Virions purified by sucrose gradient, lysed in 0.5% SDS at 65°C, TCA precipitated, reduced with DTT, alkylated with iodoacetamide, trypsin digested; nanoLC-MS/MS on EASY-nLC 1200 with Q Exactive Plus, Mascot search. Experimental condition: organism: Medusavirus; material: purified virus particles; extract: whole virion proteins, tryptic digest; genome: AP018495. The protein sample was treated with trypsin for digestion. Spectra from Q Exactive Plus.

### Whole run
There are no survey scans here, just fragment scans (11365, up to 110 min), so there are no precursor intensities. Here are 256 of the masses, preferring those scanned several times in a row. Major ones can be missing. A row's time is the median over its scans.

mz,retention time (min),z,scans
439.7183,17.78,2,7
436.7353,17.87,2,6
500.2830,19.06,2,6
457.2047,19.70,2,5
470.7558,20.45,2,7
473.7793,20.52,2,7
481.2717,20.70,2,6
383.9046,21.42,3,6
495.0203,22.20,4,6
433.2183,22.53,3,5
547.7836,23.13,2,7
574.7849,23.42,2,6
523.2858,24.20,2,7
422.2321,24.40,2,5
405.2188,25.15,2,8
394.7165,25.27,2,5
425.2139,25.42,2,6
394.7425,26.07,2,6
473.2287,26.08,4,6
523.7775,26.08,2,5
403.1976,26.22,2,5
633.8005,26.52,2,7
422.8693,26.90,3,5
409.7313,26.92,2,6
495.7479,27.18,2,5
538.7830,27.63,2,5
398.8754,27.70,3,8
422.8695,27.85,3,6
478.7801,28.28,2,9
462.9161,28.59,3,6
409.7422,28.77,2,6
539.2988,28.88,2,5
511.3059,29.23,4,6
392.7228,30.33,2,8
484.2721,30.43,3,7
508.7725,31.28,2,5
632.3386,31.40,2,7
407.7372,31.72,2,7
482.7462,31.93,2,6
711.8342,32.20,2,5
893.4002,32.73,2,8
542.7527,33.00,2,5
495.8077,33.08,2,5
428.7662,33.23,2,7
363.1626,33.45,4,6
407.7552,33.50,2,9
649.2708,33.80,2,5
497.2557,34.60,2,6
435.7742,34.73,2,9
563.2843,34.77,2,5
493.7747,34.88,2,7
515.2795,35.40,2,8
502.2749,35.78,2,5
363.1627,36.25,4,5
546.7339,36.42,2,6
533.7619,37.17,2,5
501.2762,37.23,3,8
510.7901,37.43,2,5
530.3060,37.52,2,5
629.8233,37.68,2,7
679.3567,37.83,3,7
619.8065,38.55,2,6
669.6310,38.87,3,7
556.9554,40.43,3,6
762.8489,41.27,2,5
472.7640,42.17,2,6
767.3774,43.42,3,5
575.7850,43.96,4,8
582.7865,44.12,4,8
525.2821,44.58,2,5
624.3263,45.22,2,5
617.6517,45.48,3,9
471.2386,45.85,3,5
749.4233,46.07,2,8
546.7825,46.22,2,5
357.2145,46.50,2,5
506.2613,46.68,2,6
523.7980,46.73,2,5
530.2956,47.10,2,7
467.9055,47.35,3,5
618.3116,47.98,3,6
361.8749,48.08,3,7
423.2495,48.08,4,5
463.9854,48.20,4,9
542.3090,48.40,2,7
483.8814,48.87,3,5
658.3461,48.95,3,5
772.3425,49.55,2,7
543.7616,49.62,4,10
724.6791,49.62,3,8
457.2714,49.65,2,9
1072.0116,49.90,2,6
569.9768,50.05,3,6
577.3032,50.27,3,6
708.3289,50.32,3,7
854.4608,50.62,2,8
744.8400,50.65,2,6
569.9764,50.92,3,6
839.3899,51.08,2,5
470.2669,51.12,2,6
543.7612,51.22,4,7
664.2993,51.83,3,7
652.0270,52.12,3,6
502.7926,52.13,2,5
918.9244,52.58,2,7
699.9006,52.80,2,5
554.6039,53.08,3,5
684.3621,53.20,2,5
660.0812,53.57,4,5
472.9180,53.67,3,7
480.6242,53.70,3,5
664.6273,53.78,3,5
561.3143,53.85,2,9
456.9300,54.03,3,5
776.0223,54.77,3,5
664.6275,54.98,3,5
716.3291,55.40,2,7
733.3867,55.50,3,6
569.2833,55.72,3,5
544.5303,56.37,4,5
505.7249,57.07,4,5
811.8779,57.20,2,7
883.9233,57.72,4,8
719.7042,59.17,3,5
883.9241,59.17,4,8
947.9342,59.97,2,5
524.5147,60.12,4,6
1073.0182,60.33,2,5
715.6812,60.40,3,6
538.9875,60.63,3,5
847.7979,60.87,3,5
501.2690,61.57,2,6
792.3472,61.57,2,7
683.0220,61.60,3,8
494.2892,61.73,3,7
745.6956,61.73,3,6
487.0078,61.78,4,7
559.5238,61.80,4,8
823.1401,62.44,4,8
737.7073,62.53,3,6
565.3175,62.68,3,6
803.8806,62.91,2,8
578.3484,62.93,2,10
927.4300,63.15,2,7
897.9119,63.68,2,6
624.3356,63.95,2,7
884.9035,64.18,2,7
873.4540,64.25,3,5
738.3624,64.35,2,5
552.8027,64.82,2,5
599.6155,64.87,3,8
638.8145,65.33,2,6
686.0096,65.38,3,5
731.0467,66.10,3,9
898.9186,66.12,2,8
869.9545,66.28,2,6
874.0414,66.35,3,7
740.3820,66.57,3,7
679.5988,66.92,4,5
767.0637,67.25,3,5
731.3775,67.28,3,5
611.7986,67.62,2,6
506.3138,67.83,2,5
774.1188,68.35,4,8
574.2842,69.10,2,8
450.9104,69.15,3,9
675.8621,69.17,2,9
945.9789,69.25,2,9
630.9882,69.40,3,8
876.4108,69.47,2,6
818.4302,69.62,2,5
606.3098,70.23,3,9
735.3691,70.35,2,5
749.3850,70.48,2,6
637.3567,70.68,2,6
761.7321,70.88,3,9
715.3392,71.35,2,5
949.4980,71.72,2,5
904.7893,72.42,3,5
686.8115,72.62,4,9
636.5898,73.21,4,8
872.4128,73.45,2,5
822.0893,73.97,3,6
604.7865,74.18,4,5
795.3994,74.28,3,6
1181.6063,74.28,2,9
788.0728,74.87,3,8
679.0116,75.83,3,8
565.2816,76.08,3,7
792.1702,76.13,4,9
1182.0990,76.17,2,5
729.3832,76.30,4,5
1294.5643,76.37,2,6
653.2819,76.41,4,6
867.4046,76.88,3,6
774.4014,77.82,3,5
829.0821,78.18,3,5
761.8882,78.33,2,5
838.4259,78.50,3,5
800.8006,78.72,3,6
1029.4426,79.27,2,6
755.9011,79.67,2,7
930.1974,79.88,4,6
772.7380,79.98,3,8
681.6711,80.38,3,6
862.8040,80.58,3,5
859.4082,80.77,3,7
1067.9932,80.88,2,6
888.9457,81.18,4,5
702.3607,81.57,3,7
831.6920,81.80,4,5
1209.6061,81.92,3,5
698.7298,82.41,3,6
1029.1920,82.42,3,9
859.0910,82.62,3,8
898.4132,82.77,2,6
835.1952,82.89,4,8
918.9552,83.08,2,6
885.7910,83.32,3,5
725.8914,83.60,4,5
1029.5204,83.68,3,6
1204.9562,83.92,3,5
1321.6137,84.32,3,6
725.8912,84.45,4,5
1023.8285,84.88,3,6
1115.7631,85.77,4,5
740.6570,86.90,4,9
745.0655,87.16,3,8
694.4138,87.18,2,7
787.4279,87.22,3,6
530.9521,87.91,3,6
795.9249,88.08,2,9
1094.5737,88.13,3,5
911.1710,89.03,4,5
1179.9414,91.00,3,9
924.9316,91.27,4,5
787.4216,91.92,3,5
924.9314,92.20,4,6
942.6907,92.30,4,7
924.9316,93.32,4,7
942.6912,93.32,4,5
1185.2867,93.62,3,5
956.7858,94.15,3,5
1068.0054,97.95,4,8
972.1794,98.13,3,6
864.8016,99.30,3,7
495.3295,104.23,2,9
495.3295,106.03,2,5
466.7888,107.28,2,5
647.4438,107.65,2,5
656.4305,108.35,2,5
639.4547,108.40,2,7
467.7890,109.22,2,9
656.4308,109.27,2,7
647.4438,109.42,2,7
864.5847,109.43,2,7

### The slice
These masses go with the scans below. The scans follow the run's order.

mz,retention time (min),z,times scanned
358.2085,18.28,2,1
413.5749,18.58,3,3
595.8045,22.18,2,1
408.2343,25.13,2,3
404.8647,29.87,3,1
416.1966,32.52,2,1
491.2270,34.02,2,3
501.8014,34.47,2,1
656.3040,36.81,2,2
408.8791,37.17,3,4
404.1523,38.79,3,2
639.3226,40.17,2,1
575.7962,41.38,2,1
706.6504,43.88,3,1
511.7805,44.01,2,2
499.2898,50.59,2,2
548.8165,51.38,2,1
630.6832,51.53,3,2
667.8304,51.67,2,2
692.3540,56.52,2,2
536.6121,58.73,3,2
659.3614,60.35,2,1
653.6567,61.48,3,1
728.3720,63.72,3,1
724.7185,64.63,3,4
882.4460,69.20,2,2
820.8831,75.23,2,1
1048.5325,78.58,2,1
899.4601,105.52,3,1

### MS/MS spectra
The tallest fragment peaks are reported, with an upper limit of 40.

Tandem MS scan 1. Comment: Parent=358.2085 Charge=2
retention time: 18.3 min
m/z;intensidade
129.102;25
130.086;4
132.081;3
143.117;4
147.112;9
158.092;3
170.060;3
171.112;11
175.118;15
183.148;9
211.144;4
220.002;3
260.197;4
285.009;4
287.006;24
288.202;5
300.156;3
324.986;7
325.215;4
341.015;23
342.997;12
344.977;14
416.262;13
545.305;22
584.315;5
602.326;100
Sequences that fit: unassigned

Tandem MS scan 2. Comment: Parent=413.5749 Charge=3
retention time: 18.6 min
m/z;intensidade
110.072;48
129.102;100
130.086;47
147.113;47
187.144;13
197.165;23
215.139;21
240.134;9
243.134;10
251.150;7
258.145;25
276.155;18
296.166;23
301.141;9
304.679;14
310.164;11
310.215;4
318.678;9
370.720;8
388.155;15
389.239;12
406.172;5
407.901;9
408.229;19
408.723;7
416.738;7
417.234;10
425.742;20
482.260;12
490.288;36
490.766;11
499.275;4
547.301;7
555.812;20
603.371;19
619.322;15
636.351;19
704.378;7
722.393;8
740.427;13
Sequences that fit:
1. KIEQHLTLEK, 0.99
Labelled peaks: {"immonium H": 110.072, "y1-H2O": 129.102, "y1-NH3": 130.086, "y1": 147.113, "internal LT-CO": 187.144, "internal LT": 215.139, "internal IE": 243.134, "internal HL": 251.150, "y2-H2O": 258.145, "y2": 276.155, "b5-NH3^2": 310.164, "b5^2": 318.678, "y6^2": 370.720, "y3": 389.239, "precursor-NH3^3": 407.901, "b7-H2O^2": 416.738, "b7-NH3^2": 417.234, "b7^2": 425.742, "b4-NH3": 482.260, "y4": 490.288, "y8^2": 499.275, "y9-NH3^2": 547.301, "y9^2": 555.812, "y5": 603.371, "b5-NH3": 619.322, "b5": 636.351, "y6": 740.427}

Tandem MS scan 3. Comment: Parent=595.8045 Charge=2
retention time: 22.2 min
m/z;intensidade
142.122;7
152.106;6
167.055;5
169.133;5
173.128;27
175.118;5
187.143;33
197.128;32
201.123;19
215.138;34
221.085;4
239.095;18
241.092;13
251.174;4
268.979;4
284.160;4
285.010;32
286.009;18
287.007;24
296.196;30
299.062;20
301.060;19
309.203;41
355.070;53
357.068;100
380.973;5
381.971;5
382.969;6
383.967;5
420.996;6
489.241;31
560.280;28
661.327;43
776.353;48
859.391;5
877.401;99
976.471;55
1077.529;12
Sequences that fit:
1. LTVTDTAGQER, 0.99
Labelled peaks: {"internal TV-CO": 173.128, "y1": 175.118, "a2": 187.143, "b2-H2O": 197.128, "internal TV": 201.123, "b2": 215.138, "b3-H2O": 296.196, "y4": 489.241, "y5": 560.280, "y6": 661.327, "y7": 776.353, "y8-H2O": 859.391, "y8": 877.401, "y9": 976.471, "y10": 1077.529}

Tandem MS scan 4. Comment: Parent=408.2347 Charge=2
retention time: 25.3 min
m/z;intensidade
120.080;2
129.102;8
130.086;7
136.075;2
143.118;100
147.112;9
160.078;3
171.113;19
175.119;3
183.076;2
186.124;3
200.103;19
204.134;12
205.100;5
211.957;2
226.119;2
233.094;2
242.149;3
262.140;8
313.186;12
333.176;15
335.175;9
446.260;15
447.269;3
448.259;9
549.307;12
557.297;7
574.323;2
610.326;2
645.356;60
Sequences that fit:
1. GIAQLADK, 0.99
Labelled peaks: {"y1-H2O": 129.102, "y1-NH3": 130.086, "a2": 143.118, "y1": 147.112, "b2": 171.113, "internal AQ": 200.103, "b3": 242.149, "y2": 262.140, "internal IAQ": 313.186, "y3": 333.176, "y4": 446.260, "y5-NH3": 557.297, "y5": 574.323, "y6": 645.356}

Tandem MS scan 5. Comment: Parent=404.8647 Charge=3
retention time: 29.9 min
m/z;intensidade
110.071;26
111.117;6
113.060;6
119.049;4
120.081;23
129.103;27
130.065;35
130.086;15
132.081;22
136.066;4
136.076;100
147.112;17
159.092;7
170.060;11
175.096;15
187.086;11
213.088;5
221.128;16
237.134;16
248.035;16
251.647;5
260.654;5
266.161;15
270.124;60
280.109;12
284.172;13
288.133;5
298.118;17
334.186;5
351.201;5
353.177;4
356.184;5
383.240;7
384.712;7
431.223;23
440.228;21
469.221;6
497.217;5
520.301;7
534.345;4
Sequences that fit:
1. EWETFHVHK, 0.99
Labelled peaks: {"immonium H": 110.071, "immonium F": 120.081, "y1-H2O": 129.103, "y1-NH3": 130.086, "y1": 147.112, "immonium W": 159.092, "y4^2": 260.654, "y2-H2O": 266.161, "y2": 284.172, "a2": 288.133, "b2-H2O": 298.118, "y5^2": 334.186, "y3": 383.240, "y6^2": 384.712, "y7-H2O^2": 440.228, "y4": 520.301}

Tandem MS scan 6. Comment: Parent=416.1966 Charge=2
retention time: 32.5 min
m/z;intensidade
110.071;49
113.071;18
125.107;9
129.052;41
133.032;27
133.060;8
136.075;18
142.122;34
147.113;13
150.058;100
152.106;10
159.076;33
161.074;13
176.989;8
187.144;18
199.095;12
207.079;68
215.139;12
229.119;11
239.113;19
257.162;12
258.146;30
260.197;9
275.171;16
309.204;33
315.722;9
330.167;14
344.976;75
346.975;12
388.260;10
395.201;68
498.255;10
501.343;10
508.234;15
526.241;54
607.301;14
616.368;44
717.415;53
Sequences that fit:
1. HTGVMVGM, 0.99
Labelled peaks: {"immonium H": 110.071, "y1": 150.058, "y2": 207.079, "b2": 239.113, "internal TGV": 258.146, "b4": 395.201, "b5-H2O": 508.234, "b5": 526.241, "b6-H2O": 607.301}

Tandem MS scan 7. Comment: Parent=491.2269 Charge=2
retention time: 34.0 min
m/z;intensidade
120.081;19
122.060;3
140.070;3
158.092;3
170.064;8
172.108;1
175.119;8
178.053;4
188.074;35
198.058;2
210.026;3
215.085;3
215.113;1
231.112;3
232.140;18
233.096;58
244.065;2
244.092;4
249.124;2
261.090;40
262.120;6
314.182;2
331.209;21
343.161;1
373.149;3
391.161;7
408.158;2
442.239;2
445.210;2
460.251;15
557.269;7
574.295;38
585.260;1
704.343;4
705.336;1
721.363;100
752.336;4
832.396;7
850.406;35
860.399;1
Sequences that fit:
1. MEFNEVGR, 0.99
Labelled peaks: {"immonium F": 120.081, "y1-NH3": 158.092, "y1": 175.119, "y2-NH3": 215.113, "y2": 232.140, "a2": 233.096, "internal NE": 244.092, "b2": 261.090, "internal FN": 262.120, "y3-NH3": 314.182, "y3": 331.209, "internal NEV": 343.161, "internal EFN-H2O": 373.149, "internal EFN": 391.161, "b3": 408.158, "y4-H2O": 442.239, "y4": 460.251, "y5-NH3": 557.269, "y5": 574.295, "y6-NH3": 704.343, "y6": 721.363, "y7-H2O": 832.396, "y7": 850.406}

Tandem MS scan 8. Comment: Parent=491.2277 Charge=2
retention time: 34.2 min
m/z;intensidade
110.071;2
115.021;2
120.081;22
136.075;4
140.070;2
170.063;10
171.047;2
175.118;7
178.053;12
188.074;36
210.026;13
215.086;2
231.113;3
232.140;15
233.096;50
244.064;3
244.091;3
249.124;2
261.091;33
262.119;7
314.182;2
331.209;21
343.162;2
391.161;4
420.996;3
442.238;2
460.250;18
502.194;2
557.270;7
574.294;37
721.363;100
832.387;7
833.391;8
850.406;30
Same precursor as scan 7 and at about the same time. Shared peaks include that scan's b2, y1, y2, y3, y4, y5, y6 and y7.
Sequences that fit:
1. MEFNEVGR, 0.99
Labelled peaks: {"immonium F": 120.081, "y1": 175.118, "y2": 232.140, "a2": 233.096, "internal NE": 244.091, "b2": 261.091, "internal FN": 262.119, "y3-NH3": 314.182, "y3": 331.209, "internal NEV": 343.162, "internal EFN": 391.161, "y4-H2O": 442.238, "y4": 460.250, "y5-NH3": 557.270, "y5": 574.294, "y6": 721.363, "y7-H2O": 832.387, "y7-H2O iso1": 833.391, "y7": 850.406}

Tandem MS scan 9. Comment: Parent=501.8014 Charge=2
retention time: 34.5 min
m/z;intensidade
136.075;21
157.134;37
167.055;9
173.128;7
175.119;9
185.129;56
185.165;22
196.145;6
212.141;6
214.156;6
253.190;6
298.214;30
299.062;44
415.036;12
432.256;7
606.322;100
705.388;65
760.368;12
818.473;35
Sequences that fit:
1. ALLVSSSVAR, 0.90
Labelled peaks: {"a2": 157.134, "y1": 175.119, "b2": 185.129, "b3": 298.214, "y4": 432.256, "y6": 606.322, "y7": 705.388, "y8": 818.473}

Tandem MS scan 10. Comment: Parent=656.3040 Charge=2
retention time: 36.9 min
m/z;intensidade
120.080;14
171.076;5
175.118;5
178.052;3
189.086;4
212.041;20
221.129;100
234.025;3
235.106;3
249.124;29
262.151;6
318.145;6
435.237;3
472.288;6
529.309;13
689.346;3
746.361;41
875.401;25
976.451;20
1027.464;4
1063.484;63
Sequences that fit:
1. TFSTEGC(+57.02)GPLSR, 0.99
Labelled peaks: {"immonium F": 120.080, "internal ST-H2O": 171.076, "y1": 175.118, "internal ST": 189.086, "a2": 221.129, "internal FS": 235.106, "b2": 249.124, "y2": 262.151, "b3-H2O": 318.145, "y4": 472.288, "y5": 529.309, "y6": 689.346, "y7": 746.361, "y8": 875.401, "y9": 976.451, "y10": 1063.484}

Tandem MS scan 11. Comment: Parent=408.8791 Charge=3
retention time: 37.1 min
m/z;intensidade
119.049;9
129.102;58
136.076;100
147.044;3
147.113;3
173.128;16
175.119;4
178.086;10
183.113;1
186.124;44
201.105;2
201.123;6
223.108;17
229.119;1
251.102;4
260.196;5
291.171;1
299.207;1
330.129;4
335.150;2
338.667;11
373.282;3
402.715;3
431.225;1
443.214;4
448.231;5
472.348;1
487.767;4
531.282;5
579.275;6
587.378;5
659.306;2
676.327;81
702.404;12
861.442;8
Sequences that fit:
1. YSLGKPMLC(+57.02)R, 0.99
Labelled peaks: {"immonium Y": 136.076, "internal SL-CO": 173.128, "y1": 175.119, "internal SL-H2O": 183.113, "internal GK": 186.124, "internal SL": 201.123, "a2": 223.108, "b2": 251.102, "internal LGK": 299.207, "y2": 335.150, "y5^2": 338.667, "y6^2": 402.715, "y7^2": 431.225, "y3": 448.231, "y8^2": 487.767, "y9^2": 531.282, "y4": 579.275, "y5-NH3": 659.306, "y5": 676.327, "y7": 861.442}

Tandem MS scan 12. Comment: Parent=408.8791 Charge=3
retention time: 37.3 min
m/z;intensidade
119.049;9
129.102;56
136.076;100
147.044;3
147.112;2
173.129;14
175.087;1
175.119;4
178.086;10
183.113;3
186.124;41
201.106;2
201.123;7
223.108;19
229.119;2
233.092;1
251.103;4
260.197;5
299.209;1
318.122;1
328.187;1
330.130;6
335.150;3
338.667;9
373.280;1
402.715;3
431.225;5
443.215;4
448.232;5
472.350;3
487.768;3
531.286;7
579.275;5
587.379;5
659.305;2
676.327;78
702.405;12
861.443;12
The same precursor as scan 11 and at about the same time. The peaks in common include that scan's y4, y5, y5^2, y6^2, y7, y7^2, y8^2 and y9^2.
Sequences that fit:
1. YSLGKPMLC(+57.02)R, 0.99
Labelled peaks: {"immonium Y": 136.076, "internal SL-CO": 173.129, "y1": 175.119, "internal SL-H2O": 183.113, "internal GK": 186.124, "internal SL": 201.123, "a2": 223.108, "b2-H2O": 233.092, "b2": 251.103, "internal LGK": 299.209, "y2-NH3": 318.122, "y2": 335.150, "y5^2": 338.667, "y6^2": 402.715, "y7^2": 431.225, "y3": 448.232, "y8^2": 487.768, "y9^2": 531.286, "y4": 579.275, "y5-NH3": 659.305, "y5": 676.327, "y7": 861.443}

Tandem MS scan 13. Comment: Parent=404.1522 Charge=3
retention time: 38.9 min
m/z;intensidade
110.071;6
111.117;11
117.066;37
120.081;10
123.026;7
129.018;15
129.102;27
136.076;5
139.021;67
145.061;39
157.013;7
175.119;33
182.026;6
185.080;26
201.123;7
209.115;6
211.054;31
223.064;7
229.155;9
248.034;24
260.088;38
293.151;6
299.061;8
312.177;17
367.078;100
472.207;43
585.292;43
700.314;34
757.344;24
Sequences that fit: not identified

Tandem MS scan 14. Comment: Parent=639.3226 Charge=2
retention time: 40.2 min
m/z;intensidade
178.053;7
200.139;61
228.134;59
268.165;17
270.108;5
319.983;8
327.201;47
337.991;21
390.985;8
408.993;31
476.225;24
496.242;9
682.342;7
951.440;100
Sequences that fit:
1. NLVPGDSVYGEK, 0.85
Labelled peaks: {"a2": 200.139, "b2": 228.134, "internal PGD": 270.108, "b3": 327.201, "y9^2": 476.225, "y4": 496.242, "y6": 682.342, "y9": 951.440}

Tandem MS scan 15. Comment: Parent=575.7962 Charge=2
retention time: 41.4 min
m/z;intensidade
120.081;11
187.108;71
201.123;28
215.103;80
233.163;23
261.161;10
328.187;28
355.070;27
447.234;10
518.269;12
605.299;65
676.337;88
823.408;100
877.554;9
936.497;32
Sequences that fit:
1. DVIFASATGNR, 0.99
Labelled peaks: {"immonium F": 120.081, "a2": 187.108, "b2": 215.103, "internal IF-CO": 233.163, "internal IF": 261.161, "b3": 328.187, "y4": 447.234, "y5": 518.269, "y6": 605.299, "y7": 676.337, "y8": 823.408, "y9": 936.497}

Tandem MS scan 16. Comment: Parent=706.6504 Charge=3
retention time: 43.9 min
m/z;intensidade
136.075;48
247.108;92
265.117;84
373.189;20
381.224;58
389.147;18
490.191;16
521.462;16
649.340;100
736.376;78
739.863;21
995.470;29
Sequences that fit:
1. EYNTDQMLQMQSPGNPHK, 0.60
Labelled peaks: {"immonium Y": 136.075, "a2": 265.117, "internal QML": 373.189, "y3": 381.224, "b3-H2O": 389.147, "b4-H2O": 490.191, "y6": 649.340, "y7": 736.376, "y9": 995.470}

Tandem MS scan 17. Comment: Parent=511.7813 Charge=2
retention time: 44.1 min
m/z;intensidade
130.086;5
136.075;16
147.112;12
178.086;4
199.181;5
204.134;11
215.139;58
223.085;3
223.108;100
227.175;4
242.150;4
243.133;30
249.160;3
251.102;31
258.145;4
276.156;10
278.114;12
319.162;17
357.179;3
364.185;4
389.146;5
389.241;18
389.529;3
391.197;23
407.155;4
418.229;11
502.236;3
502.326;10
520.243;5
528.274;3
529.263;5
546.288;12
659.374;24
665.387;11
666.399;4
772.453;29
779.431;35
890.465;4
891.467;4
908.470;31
Sequences that fit:
1. IENYLLEK with an M+1 precursor, 0.99
Labelled peaks: {"y1-NH3": 130.086, "immonium Y": 136.075, "y1": 147.112, "internal LL-CO": 199.181, "a2": 215.139, "internal LL": 227.175, "b2": 243.133, "y2-H2O": 258.145, "y2": 276.156, "internal NY": 278.114, "b3": 357.179, "internal ENY-H2O": 389.146, "y3": 389.241, "internal NYL": 391.197, "internal ENY": 407.155, "b4-H2O": 502.236, "y4": 502.326, "b4": 520.243, "y5": 665.387, "y6": 779.431, "y7-H2O": 890.465, "y7-H2O iso1": 891.467, "y7": 908.470}

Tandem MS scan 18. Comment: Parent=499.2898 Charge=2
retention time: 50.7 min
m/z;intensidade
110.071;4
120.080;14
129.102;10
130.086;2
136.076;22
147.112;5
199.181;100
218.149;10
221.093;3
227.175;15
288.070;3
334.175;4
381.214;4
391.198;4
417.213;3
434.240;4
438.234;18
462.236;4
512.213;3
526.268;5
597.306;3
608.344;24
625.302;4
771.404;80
Sequences that fit:
1. LIYGLGYAK, 0.95
Labelled peaks: {"y1-H2O": 129.102, "y1-NH3": 130.086, "immonium Y": 136.076, "y1": 147.112, "a2": 199.181, "y2": 218.149, "internal YG": 221.093, "b2": 227.175, "internal IYG": 334.175, "y3": 381.214, "internal YGLG": 391.198, "y4": 438.234, "y6": 608.344, "y7": 771.404}

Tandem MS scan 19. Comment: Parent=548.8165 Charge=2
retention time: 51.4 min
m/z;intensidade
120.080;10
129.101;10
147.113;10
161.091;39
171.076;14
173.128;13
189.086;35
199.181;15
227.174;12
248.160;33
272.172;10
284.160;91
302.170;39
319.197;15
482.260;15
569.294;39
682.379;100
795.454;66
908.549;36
Sequences that fit:
1. TSLLISYATK, 0.99
Labelled peaks: {"y1-H2O": 129.101, "y1": 147.113, "a2": 161.091, "b2-H2O": 171.076, "b2": 189.086, "internal LL-CO": 199.181, "internal LL": 227.174, "y2": 248.160, "b3-H2O": 284.160, "b3": 302.170, "y3": 319.197, "y4": 482.260, "y5": 569.294, "y6": 682.379, "y7": 795.454, "y8": 908.549}

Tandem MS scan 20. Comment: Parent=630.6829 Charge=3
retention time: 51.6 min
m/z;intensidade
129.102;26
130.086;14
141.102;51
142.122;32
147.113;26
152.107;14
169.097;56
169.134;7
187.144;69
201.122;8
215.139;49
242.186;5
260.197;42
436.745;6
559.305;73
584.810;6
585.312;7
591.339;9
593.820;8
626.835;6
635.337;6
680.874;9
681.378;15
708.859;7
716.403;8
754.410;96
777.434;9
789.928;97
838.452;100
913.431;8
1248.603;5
Sequences that fit:
1. LTPAFSRPSGVSVTTELK, 0.99
Labelled peaks: {"y1-H2O": 129.102, "y1-NH3": 130.086, "internal PA-CO": 141.102, "y1": 147.113, "internal PA": 169.097, "a2": 187.144, "internal VT": 201.122, "b2": 215.139, "y2-H2O": 242.186, "y2": 260.197, "y11^2": 559.305, "y5": 591.339, "y13^2": 680.874, "y14^2": 754.410, "y7": 777.434, "y15^2": 789.928, "y16^2": 838.452}

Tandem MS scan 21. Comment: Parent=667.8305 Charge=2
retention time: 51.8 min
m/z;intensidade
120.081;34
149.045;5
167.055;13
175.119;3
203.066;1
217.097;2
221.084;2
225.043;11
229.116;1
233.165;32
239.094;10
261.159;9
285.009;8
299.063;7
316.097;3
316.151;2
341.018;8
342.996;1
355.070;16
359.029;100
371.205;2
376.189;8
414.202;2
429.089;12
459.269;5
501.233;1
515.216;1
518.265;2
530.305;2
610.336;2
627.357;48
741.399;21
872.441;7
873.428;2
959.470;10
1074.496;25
Sequences that fit:
1. FLDSMNPAANVR, 0.99
Labelled peaks: {"immonium F": 120.081, "y1": 175.119, "internal DS": 203.066, "internal LD": 229.116, "a2": 233.165, "b2": 261.159, "internal LDS": 316.151, "y7^2": 371.205, "b3": 376.189, "y4": 459.269, "y5": 530.305, "y6-NH3": 610.336, "y6": 627.357, "y7": 741.399, "y8": 872.441, "y9": 959.470, "y10": 1074.496}

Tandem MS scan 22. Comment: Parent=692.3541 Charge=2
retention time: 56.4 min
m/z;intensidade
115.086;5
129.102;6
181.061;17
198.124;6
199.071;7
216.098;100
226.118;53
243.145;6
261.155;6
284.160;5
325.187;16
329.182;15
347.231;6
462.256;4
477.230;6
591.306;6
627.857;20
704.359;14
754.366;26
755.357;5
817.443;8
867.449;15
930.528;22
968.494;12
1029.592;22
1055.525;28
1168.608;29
Sequences that fit:
1. SQLSTIYEDSLK, 0.99
Labelled peaks: {"y1-H2O": 129.102, "b2-NH3": 199.071, "b2": 216.098, "b3": 329.182, "y3": 347.231, "y4": 462.256, "y5": 591.306, "y6": 754.366, "y7": 867.449, "y8": 968.494, "y9": 1055.525, "y10": 1168.608}

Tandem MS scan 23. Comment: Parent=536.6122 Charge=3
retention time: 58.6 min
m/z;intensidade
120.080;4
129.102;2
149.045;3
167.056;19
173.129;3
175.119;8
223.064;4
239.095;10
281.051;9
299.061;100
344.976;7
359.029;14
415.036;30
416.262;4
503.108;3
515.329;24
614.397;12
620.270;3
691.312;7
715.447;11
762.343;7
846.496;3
Sequences that fit: no confident match

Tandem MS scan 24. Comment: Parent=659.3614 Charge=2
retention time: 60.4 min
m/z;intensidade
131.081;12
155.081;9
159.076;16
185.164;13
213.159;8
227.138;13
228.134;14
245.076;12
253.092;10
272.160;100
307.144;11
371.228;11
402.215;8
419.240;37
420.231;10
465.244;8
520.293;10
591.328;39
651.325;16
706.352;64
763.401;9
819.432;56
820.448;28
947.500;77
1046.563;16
Sequences that fit:
1. SAIVQIDATPFR, 0.99
Labelled peaks: {"a2": 131.081, "b2": 159.076, "internal IV-CO": 185.164, "internal IV": 213.159, "internal VQ": 228.134, "b3": 272.160, "b4": 371.228, "y3-NH3": 402.215, "y3": 419.240, "y8-H2O^2": 465.244, "y4": 520.293, "y5": 591.328, "y6": 706.352, "y7": 819.432, "y8": 947.500, "y9": 1046.563}

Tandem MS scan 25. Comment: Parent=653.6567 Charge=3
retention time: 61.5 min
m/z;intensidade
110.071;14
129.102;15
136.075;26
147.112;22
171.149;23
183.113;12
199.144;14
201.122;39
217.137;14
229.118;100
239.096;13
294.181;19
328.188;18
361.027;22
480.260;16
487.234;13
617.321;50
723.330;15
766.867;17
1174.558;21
Sequences that fit:
1. IDVVAASETDNQVHWFK, 0.99
Labelled peaks: {"immonium H": 110.071, "y1-H2O": 129.102, "y1": 147.112, "internal VV-CO": 171.149, "internal VV": 199.144, "a2": 201.122, "b2": 229.118, "y2": 294.181, "b3": 328.188, "y3": 480.260, "y4": 617.321, "y13^2": 766.867, "y9": 1174.558}

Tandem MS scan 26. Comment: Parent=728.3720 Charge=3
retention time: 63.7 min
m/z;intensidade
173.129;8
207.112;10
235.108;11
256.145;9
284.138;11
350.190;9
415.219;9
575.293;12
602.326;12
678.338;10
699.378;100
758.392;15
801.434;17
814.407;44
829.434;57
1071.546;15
Sequences that fit:
1. ATRPGFQAPWGSIDPAQEVR, 0.90
Labelled peaks: {"internal PW-CO": 256.145, "internal PW": 284.138, "y6^2": 350.190, "b8^2": 415.219, "y5": 602.326, "y6": 699.378, "b7": 758.392, "a8": 801.434, "y7": 814.407, "b8": 829.434, "y10": 1071.546}

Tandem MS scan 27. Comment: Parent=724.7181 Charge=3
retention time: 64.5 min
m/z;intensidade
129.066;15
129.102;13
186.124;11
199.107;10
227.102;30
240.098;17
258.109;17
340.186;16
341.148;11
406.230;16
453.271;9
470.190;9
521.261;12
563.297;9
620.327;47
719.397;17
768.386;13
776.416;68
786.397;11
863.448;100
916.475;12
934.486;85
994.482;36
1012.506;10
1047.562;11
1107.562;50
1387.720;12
Sequences that fit:
1. EQTEGKIPELLASGVVDSATK, 0.99
Labelled peaks: {"y1-H2O": 129.102, "internal GK": 186.124, "internal PE-CO": 199.107, "internal PE": 227.102, "b2-H2O": 240.098, "b2": 258.109, "internal IPE": 340.186, "b3-H2O": 341.148, "y4": 406.230, "internal IPEL": 453.271, "b4-H2O": 470.190, "y5": 521.261, "b10^2": 563.297, "y6": 620.327, "y7": 719.397, "b7-H2O": 768.386, "y8": 776.416, "b7": 786.397, "y9": 863.448, "y10-H2O": 916.475, "y10": 934.486, "b9-H2O": 994.482, "b9": 1012.506, "y11": 1047.562, "b10-H2O": 1107.562}

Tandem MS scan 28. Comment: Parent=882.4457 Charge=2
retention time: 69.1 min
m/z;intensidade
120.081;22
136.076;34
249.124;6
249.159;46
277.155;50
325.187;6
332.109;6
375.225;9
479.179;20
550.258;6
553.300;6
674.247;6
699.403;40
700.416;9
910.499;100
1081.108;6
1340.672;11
Sequences that fit:
1. LYFTDDVPNPQVLDK, 0.90
Labelled peaks: {"immonium F": 120.081, "immonium Y": 136.076, "internal FT": 249.124, "a2": 249.159, "b2": 277.155, "internal PQV": 325.187, "internal TDD": 332.109, "y3": 375.225, "internal FTDD": 479.179, "internal PQVLD": 553.300, "y6": 699.403, "y8": 910.499, "y12": 1340.672}

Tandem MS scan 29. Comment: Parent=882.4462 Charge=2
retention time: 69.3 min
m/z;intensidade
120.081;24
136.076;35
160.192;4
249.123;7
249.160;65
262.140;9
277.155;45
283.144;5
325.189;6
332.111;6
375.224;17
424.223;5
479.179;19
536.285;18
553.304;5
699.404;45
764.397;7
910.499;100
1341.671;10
The same precursor as scan 28 and at about the same time. Shared peaks include that scan's b2, y3, y6 and y8.
Sequences that fit:
1. LYFTDDVPNPQVLDK, 0.90
Labelled peaks: {"immonium F": 120.081, "immonium Y": 136.076, "internal FT": 249.123, "a2": 249.160, "y2": 262.140, "b2": 277.155, "internal PQV": 325.189, "internal TDD": 332.111, "y3": 375.224, "b3": 424.223, "internal FTDD": 479.179, "internal PNPQV": 536.285, "y6": 699.404, "y8": 910.499}

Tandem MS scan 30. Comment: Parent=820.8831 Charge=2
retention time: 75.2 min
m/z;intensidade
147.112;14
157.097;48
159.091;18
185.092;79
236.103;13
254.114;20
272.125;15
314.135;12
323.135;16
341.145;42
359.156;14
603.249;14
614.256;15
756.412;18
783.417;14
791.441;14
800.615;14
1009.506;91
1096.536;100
Sequences that fit:
1. SPSSWSPEFNDFLK, 0.99
Labelled peaks: {"y1": 147.112, "a2": 157.097, "immonium W": 159.091, "b2": 185.092, "b3-H2O": 254.114, "b3": 272.125, "internal SPE": 314.135, "b4-H2O": 341.145, "b4": 359.156, "b6-H2O": 614.256, "y6": 783.417, "y8": 1009.506, "y9": 1096.536}

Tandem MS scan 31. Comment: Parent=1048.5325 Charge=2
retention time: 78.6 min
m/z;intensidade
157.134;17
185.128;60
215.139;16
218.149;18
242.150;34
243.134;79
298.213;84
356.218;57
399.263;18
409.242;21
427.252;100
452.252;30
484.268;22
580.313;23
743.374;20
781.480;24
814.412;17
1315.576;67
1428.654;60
Sequences that fit:
1. ALLELQLDQEEAYQSFAK, 0.99
Labelled peaks: {"a2": 157.134, "b2": 185.128, "internal LE-CO": 215.139, "y2": 218.149, "internal LQ": 242.150, "internal LE": 243.134, "b3": 298.213, "internal LLE": 356.218, "b4-H2O": 409.242, "b4": 427.252, "y4": 452.252, "y5": 580.313, "y6": 743.374, "b7": 781.480, "y7": 814.412, "y11": 1315.576, "y12": 1428.654}

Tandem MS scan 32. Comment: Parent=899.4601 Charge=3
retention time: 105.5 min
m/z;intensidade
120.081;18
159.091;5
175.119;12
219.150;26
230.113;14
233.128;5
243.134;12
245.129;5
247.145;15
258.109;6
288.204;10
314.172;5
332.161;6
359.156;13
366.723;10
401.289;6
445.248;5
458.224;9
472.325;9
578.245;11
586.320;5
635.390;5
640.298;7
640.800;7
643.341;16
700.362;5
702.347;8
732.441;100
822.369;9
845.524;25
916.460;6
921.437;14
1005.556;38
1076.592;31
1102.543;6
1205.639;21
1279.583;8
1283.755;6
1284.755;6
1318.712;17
Sequences that fit:
1. FVEDSPFVTQEVLEAC(+57.02)LPYALLR, 0.99
Labelled peaks: {"immonium F": 120.081, "y1": 175.119, "a2": 219.150, "internal TQ": 230.113, "internal LE": 243.134, "internal PF": 245.129, "b2": 247.145, "internal QE": 258.109, "y2": 288.204, "internal LEA": 314.172, "internal SPF": 332.161, "internal TQE": 359.156, "y6^2": 366.723, "y3": 401.289, "internal PFVT": 445.248, "internal VTQE": 458.224, "y4": 472.325, "b5": 578.245, "y5": 635.390, "internal PFVTQE": 702.347, "y6": 732.441, "b7": 822.369, "y7": 845.524, "b8": 921.437, "y8": 1005.556, "y9": 1076.592, "y10": 1205.639, "b11": 1279.583, "y11": 1318.712}

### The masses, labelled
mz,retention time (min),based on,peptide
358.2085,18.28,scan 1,unlabelled
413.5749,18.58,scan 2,KIEQHLTLEK
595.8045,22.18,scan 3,LTVTDTAGQER
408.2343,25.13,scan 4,GIAQLADK
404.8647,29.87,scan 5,EWETFHVHK
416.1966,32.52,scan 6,HTGVMVGM
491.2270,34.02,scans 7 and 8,MEFNEVGR
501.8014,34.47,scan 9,ALLVSSSVAR
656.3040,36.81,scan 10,TFSTEGC(+57.02)GPLSR
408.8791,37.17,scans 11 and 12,YSLGKPMLC(+57.02)R
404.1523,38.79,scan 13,unlabelled
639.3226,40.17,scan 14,NLVPGDSVYGEK
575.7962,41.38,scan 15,DVIFASATGNR
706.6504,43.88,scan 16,EYNTDQMLQMQSPGNPHK (uncertain)
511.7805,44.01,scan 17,IENYLLEK with an M+1 precursor
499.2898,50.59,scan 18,LIYGLGYAK
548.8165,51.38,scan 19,TSLLISYATK
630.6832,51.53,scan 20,LTPAFSRPSGVSVTTELK
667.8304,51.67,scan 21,FLDSMNPAANVR
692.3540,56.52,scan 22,SQLSTIYEDSLK
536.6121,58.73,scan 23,unlabelled
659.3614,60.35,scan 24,SAIVQIDATPFR
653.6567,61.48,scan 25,IDVVAASETDNQVHWFK
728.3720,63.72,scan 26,ATRPGFQAPWGSIDPAQEVR
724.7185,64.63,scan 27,EQTEGKIPELLASGVVDSATK
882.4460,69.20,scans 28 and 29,LYFTDDVPNPQVLDK
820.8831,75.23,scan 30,SPSSWSPEFNDFLK
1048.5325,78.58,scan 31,ALLELQLDQEEAYQSFAK
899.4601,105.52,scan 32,FVEDSPFVTQEVLEAC(+57.02)LPYALLR